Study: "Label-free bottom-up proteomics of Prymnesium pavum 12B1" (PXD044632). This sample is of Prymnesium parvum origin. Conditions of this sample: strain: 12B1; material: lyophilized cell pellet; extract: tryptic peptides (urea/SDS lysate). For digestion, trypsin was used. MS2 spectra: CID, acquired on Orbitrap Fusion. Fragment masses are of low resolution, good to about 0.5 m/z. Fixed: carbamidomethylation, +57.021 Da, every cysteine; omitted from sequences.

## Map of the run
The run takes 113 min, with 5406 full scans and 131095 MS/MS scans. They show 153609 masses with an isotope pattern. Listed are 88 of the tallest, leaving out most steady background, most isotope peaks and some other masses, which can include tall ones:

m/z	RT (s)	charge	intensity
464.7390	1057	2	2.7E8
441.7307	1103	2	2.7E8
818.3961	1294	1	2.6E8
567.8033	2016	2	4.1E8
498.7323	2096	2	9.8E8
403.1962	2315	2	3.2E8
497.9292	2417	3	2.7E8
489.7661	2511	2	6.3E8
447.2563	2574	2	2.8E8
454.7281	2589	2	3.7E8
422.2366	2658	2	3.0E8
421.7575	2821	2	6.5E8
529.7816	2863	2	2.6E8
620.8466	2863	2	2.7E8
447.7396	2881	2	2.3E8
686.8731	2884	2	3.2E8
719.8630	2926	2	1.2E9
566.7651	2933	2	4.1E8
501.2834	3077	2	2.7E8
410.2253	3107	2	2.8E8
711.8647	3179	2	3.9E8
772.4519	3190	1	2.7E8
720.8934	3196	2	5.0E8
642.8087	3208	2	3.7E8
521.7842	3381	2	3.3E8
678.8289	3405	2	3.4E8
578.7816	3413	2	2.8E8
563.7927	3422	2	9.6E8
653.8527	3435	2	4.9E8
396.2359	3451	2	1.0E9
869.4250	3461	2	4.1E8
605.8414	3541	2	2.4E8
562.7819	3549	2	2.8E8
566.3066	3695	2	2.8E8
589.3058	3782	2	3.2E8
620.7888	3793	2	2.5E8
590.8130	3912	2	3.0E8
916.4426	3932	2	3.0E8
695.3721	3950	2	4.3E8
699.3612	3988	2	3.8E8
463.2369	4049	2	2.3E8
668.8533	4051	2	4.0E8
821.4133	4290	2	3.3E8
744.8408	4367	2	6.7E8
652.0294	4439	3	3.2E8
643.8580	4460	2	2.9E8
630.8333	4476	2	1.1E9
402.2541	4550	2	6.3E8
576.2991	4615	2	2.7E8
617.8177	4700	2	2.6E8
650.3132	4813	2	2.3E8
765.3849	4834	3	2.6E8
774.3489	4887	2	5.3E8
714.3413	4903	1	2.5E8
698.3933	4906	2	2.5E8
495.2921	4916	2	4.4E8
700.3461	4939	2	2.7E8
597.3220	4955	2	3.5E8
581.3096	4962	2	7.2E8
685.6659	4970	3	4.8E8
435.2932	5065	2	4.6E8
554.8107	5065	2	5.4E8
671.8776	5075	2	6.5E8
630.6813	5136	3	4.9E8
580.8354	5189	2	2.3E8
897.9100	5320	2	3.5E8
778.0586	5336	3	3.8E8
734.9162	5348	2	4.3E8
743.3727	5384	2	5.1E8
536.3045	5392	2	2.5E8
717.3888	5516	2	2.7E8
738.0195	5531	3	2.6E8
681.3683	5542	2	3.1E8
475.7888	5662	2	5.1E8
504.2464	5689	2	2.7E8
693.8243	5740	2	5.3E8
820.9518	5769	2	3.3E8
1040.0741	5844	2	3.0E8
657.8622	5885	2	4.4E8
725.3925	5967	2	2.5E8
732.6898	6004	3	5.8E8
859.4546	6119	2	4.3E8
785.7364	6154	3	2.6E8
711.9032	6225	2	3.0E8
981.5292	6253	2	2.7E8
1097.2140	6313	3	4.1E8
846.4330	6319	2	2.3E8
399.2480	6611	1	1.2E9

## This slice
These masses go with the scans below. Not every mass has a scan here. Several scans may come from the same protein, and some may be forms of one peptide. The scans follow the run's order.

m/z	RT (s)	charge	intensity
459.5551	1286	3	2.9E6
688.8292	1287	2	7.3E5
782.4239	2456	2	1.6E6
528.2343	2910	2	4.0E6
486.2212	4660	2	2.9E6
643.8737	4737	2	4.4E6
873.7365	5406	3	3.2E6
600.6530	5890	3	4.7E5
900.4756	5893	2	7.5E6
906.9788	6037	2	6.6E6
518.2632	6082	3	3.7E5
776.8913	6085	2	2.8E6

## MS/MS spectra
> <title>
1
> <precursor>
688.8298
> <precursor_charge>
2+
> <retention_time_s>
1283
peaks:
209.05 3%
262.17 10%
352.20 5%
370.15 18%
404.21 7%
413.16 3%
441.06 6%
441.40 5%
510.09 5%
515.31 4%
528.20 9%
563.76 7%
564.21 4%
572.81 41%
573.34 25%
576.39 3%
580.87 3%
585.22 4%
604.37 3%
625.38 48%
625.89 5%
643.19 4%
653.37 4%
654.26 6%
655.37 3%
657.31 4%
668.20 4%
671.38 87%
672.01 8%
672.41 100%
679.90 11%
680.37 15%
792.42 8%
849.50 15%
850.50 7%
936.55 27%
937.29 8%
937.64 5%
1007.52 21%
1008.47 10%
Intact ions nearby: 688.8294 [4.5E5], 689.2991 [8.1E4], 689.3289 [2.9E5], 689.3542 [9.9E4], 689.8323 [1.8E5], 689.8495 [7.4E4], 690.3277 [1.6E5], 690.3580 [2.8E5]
Peaks accounted for: y4 at 404.21, y6 +SI at 604.37, y8 +TS at 792.42, y9 +G at 849.50, y10 +S at 936.55, y11 +A at 1007.52, y12^2 +H at 572.81, b3 +TMH at 370.15, b4 +A at 441.06, b5 +S at 528.20, b6 +G at 585.22, b3-H2O at 352.20, b5-H2O at 510.09, b7-H2O at 668.20, a4 at 413.16, precursor-H2O^2 at 679.90, y9 13C at 850.50, y11 13C at 1008.47
Proposed sequence: TMHASGTSSISAAR (prob. 0.99)
From: formate C-acetyltransferase (AB1Y20_021659, A0AB34JJA9)

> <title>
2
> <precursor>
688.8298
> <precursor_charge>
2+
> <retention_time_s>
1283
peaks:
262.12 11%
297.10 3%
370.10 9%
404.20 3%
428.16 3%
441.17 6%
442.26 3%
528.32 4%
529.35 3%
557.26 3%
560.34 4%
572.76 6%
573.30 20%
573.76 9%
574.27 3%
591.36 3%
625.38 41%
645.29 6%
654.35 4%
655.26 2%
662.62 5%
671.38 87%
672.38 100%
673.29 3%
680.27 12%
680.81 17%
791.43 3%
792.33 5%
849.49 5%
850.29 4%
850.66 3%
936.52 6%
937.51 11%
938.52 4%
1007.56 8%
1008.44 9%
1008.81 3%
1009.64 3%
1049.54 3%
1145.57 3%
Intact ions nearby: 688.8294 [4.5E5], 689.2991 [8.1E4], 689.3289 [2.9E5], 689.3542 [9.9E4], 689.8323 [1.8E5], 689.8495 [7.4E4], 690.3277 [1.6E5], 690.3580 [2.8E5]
The same precursor as scan 1 and at about the same time. Shared peaks include that scan's b4, b5, y4, y8, y9, y10, y11 and y12^2.
Peaks accounted for: y4 at 404.20, y8 at 792.33, y9 +G at 849.49, y10 +S at 936.52, y11 +A at 1007.56, y12^2 +H at 572.76, b3 +TMH at 370.10, b4 +A at 441.17, b5 +S at 528.32, a6 at 557.26, precursor-NH3^2 at 680.81
Proposed sequence: TMHASGTSSISAAR (prob. 0.90)
From: formate C-acetyltransferase (AB1Y20_021659, A0AB34JJA9)

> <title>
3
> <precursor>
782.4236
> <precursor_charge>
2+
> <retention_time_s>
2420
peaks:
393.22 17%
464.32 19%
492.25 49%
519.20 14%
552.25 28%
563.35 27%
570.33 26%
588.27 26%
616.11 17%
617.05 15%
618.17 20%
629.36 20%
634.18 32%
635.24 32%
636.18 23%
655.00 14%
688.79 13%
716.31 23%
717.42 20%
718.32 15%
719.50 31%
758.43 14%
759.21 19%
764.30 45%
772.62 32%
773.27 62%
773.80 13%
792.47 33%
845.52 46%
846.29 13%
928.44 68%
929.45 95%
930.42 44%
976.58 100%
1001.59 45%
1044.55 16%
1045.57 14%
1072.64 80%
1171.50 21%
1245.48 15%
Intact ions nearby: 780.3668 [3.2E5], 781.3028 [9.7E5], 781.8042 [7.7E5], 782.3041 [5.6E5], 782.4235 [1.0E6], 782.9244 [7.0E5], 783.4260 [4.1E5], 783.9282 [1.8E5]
Peaks accounted for: y7 at 629.36, y8 +E at 758.43, y9 +S at 845.52, y11 +GV at 1001.59, y12 +A at 1072.64, y14^2 +HV at 655.00, b4 at 393.22, b5 +V at 492.25, b6 +A at 563.35, b8 +GV at 719.50, a5 at 464.32, precursor-H2O^2 at 773.27
Proposed sequence: LAAHVAGVSEPAAATAK (prob. 0.99)
From: formate C-acetyltransferase (AB1Y20_021659, A0AB34JJA9)

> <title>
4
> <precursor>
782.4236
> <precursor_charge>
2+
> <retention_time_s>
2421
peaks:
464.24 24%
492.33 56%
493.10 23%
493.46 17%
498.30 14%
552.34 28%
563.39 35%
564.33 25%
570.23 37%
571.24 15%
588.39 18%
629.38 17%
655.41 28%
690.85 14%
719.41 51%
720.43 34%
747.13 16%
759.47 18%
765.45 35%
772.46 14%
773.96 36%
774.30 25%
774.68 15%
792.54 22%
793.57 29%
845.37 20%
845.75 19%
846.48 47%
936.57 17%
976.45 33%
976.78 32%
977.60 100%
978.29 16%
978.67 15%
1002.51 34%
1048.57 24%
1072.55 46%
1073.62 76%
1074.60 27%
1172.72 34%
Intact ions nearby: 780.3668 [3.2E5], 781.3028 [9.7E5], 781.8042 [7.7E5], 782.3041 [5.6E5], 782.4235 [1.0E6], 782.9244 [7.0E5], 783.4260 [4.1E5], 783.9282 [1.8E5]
Same precursor as scan 3 and at about the same time. Shared peaks include scan 3's b5, b6, b8, y7, y9 and y12.
Peaks accounted for: y7 at 629.38, y9 +SE at 845.37, y12 +AGV at 1072.55, b5 at 492.33, b6 +A at 563.39, b8 +GV at 719.41, b12^2 at 552.34, a5 at 464.24
Proposed sequence: LAAHVAGVSEPAAATAK (prob. 0.90)
From: formate C-acetyltransferase (AB1Y20_021659, A0AB34JJA9)

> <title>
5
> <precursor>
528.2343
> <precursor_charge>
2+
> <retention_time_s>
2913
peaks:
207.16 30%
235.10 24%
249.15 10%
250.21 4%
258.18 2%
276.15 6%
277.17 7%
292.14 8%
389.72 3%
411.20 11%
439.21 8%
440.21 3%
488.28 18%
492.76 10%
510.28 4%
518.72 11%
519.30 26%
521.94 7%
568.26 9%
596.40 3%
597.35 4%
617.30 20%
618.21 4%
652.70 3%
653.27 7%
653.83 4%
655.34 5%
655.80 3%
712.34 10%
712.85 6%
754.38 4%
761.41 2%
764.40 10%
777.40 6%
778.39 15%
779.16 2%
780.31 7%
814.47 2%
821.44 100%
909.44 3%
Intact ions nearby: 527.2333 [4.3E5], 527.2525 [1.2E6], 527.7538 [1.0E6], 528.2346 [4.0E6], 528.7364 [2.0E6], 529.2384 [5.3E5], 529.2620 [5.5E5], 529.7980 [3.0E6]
Peaks accounted for: y2 +EK at 276.15, y4 +PD at 488.28, y5 +E at 617.30, y6 +F at 764.40, y7 +G at 821.44, y8^2 +Y at 492.76, b2 +AY at 235.10, b3 +G at 292.14, b4 +F at 439.21, b5 +E at 568.26, b7 +PD at 780.31, b8 +E at 909.44, y2-H2O at 258.18, a2 at 207.16, y7^2 or a4 at 411.20, precursor-H2O^2 at 519.30, b4 13C at 440.21, y5 13C at 618.21
Proposed sequence: AYGFEPDEK (prob. 0.99)
From: formate C-acetyltransferase (AB1Y20_021659, A0AB34JJA9)

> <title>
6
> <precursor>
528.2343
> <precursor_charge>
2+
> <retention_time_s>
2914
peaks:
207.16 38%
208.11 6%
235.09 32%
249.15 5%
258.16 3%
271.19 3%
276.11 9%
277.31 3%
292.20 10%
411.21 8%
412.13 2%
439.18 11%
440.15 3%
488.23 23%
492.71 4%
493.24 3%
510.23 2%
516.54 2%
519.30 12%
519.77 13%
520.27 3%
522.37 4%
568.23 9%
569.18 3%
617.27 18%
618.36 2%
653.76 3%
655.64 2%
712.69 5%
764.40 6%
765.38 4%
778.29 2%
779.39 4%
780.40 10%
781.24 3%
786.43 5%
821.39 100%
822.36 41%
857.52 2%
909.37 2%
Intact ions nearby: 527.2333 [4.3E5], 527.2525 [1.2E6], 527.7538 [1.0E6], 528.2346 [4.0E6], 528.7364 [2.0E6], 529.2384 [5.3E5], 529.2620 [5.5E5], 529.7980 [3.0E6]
The same precursor as scan 5 and at about the same time. Shared peaks include scan 5's b7, b8, y2, y4, y5, y6, y7 and y8^2.
Peaks accounted for: y2 +EK at 276.11, y4 +PD at 488.23, y5 +E at 617.27, y6 +F at 764.40, y7 +G at 821.39, y8^2 +Y at 492.71, b2 +AY at 235.09, b3 +G at 292.20, b4 +F at 439.18, b5 +E at 568.23, b7 +PD at 780.40, b8 +E at 909.37, y2-H2O at 258.16, a2 at 207.16, precursor-H2O^2 at 519.30, b4 13C at 440.15, b5 13C at 569.18, y5 13C at 618.36, b7 13C at 781.24, y7 13C at 822.36
Proposed sequence: AYGFEPDEK (prob. 0.99)
From: formate C-acetyltransferase (AB1Y20_021659, A0AB34JJA9)

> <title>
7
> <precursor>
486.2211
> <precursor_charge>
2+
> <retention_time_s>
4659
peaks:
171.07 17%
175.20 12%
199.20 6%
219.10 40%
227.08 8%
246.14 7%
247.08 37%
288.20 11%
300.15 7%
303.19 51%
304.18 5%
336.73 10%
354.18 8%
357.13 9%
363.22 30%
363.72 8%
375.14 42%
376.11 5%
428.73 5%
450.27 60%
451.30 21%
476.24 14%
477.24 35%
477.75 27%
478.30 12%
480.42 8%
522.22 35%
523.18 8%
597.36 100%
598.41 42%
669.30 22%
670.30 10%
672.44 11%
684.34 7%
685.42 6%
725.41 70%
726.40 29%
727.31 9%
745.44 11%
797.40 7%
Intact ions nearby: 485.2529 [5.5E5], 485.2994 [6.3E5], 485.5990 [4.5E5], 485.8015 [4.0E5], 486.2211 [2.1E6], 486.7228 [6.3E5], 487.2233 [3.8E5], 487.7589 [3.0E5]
Peaks accounted for: y1 +R at 175.20, y2 +A at 246.14, y3 +G at 303.19, y4 +F at 450.27, y5 +F at 597.36, y6 +Q at 725.41, y6^2 at 363.22, y7^2 +M at 428.73, b2 +DM at 247.08, b3 +Q at 375.14, b4 +F at 522.22, b5 +F at 669.30, b7 +GA at 797.40, b3-H2O at 357.13, a2 at 219.10, precursor-H2O^2 at 477.24, b3 13C at 376.11, y4 13C at 451.30, b4 13C at 523.18, y5 13C at 598.41, b5 13C at 670.30
Proposed sequence: DMQFFGAR (prob. 0.99)
From: formate C-acetyltransferase (AB1Y20_021659, A0AB34JJA9)

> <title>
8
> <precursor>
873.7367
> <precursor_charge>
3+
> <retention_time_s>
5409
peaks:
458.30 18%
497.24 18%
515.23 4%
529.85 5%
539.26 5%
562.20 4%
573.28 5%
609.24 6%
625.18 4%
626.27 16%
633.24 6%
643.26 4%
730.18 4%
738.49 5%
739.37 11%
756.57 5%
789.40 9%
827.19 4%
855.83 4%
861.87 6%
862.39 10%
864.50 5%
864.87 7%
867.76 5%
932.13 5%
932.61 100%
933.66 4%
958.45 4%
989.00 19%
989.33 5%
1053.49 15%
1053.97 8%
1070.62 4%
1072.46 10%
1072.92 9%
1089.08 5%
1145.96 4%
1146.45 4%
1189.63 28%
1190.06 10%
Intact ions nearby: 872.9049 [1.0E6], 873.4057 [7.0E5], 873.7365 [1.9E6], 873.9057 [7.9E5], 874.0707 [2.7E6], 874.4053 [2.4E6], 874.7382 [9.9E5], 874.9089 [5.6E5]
Peaks accounted for: y4 at 458.30, y5 +D at 573.28, y9^2 at 529.85, y16^2 at 932.61, y17^2 +L at 989.00, y18^2 +E at 1053.49, y19^2 +A at 1089.08, y20^2 +N at 1145.96, y21^2 +S at 1189.63, b6 at 643.26, b7 +L at 756.57, b11^2 at 609.24, b5-NH3 at 497.24, b6-NH3 at 626.27, b7-NH3 at 739.37, b19-H2O^2 at 1072.46
Proposed sequence: QLSNAELPCFGNDDDRVDDLAVR (prob. 0.90)
From: formate C-acetyltransferase (AB1Y20_021659, A0AB34JJA9)

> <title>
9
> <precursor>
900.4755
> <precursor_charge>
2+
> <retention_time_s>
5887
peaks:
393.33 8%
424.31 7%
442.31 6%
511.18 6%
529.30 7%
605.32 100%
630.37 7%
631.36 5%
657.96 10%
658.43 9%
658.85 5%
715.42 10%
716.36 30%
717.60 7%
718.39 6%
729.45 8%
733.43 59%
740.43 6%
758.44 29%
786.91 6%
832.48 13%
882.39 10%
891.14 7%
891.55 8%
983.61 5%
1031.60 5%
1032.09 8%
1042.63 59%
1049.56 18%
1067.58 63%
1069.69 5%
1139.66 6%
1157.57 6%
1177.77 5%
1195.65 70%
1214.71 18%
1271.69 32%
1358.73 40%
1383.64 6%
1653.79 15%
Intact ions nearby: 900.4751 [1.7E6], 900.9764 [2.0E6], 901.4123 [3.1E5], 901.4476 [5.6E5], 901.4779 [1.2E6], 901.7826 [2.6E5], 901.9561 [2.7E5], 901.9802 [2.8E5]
Peaks accounted for: y3 +FVK at 393.33, y5 +PD at 605.32, y6 +Q at 733.43, y7 +V at 832.48, y9 +PL at 1042.63, y10 +D at 1157.57, y11 +G at 1214.71, y12 +G at 1271.69, y13 +S at 1358.73, y15^2 +TL at 786.91, b5 at 442.31, b6 +S at 529.30, b9 +GGD at 758.44, b12 +PLV at 1067.58, b13 +Q at 1195.65, b17 at 1653.79, y6-H2O at 715.42, y6-NH3 at 716.36, y10-H2O at 1139.66, b5-H2O at 424.31, b6-H2O at 511.18, b9-H2O at 740.43, b12-H2O at 1049.56, b13-H2O at 1177.77, precursor-H2O^2 at 891.55
Proposed sequence: GGITLSGGDPLVQPDFVK (prob. 0.99)
From: formate C-acetyltransferase (AB1Y20_021659, A0AB34JJA9)

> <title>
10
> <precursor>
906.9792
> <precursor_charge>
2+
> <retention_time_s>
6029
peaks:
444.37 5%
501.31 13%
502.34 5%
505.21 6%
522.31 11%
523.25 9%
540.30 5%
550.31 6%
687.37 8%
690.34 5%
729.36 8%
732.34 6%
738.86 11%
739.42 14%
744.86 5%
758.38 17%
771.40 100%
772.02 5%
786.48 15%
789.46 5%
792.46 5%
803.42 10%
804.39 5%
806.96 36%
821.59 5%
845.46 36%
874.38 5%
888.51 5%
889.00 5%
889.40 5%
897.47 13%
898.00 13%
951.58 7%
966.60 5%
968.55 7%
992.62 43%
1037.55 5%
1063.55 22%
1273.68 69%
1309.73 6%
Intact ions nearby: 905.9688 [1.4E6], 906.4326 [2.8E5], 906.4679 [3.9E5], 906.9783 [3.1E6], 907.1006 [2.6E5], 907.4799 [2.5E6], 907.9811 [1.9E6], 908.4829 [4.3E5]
Peaks accounted for: y4 at 444.37, y6 +QD at 687.37, y7 +A at 758.38, y8 +S at 845.46, y9 +F at 992.62, y10 +A at 1063.55, y12 +PL at 1273.68, y15^2 +PGN at 771.40, y16^2 +A at 806.96, b6 at 540.30, b9 +PLA at 821.59, b10 +F at 968.55, b6-H2O at 522.31, b8-H2O at 732.34, b9-H2O at 803.42, b10-NH3 at 951.58, b11-H2O at 1037.55, precursor-H2O^2 at 898.00
Proposed sequence: LSAPGNPLAFSAQDIVGR (prob. 0.99)
From: formate C-acetyltransferase (AB1Y20_021659, A0AB34JJA9)

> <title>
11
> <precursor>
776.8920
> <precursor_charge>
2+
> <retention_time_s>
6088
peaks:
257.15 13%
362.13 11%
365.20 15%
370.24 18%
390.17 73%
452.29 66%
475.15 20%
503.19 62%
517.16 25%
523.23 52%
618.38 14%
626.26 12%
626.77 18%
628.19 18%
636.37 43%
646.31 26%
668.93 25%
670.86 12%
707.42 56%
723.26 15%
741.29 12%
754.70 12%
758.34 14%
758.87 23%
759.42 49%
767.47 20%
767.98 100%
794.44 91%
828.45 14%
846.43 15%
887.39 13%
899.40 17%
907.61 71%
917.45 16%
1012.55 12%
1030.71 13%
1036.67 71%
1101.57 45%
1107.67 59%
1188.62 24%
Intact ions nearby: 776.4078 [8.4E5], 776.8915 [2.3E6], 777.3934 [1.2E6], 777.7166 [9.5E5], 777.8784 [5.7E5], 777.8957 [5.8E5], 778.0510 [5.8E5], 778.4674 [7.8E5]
Peaks accounted for: y3 +FAK at 365.20, y4 +S at 452.29, y5 +A at 523.23, y6 +L at 636.37, y7 +A at 707.42, y8 +S at 794.44, y9 +L at 907.61, y10 +E at 1036.67, y11 +A at 1107.67, y13^2 +TQ at 668.93, b5 at 517.16, b6 +E at 646.31, b7 +L at 759.42, b8 +S at 846.43, b9 +A at 917.45, b11 +LA at 1101.57, b12 +S at 1188.62, b6-H2O at 628.19, b7-H2O at 741.29, b8-H2O at 828.45, b9-H2O at 899.40, b10-H2O at 1012.55, precursor-H2O^2 at 767.98
Proposed sequence: TDTQAELSALASFAK (prob. 0.99)
From: formate C-acetyltransferase (AB1Y20_021659, A0AB34JJA9)

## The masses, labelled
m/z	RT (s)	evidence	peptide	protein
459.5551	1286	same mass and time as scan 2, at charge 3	TMHASGTSSISAAR	formate C-acetyltransferase (A0AB34JJA9)
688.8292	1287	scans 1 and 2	TMHASGTSSISAAR	formate C-acetyltransferase (A0AB34JJA9)
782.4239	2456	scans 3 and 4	LAAHVAGVSEPAAATAK	formate C-acetyltransferase (A0AB34JJA9)
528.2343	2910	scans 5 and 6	AYGFEPDEK	formate C-acetyltransferase (A0AB34JJA9)
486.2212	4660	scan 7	DMQFFGAR	formate C-acetyltransferase (A0AB34JJA9)
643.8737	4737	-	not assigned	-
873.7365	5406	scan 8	QLSNAELPCFGNDDDRVDDLAVR	formate C-acetyltransferase (A0AB34JJA9)
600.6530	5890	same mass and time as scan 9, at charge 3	GGITLSGGDPLVQPDFVK	formate C-acetyltransferase (A0AB34JJA9)
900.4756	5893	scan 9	GGITLSGGDPLVQPDFVK	formate C-acetyltransferase (A0AB34JJA9)
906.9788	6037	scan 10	LSAPGNPLAFSAQDIVGR	formate C-acetyltransferase (A0AB34JJA9)
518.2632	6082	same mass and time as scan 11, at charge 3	TDTQAELSALASFAK	formate C-acetyltransferase (A0AB34JJA9)
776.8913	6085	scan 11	TDTQAELSALASFAK	formate C-acetyltransferase (A0AB34JJA9)

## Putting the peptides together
- Scans 1, 2, 3, 4, 5, 6, 7, 8, 9, 10 and 11: 8 peptides of formate C-acetyltransferase (AB1Y20_021659, A0AB34JJA9). These scans cover residues 115-123, 415-422, 555-577, 749-762, 841-858, 871-888, 935-951 and 977-991 of its 1079 residues.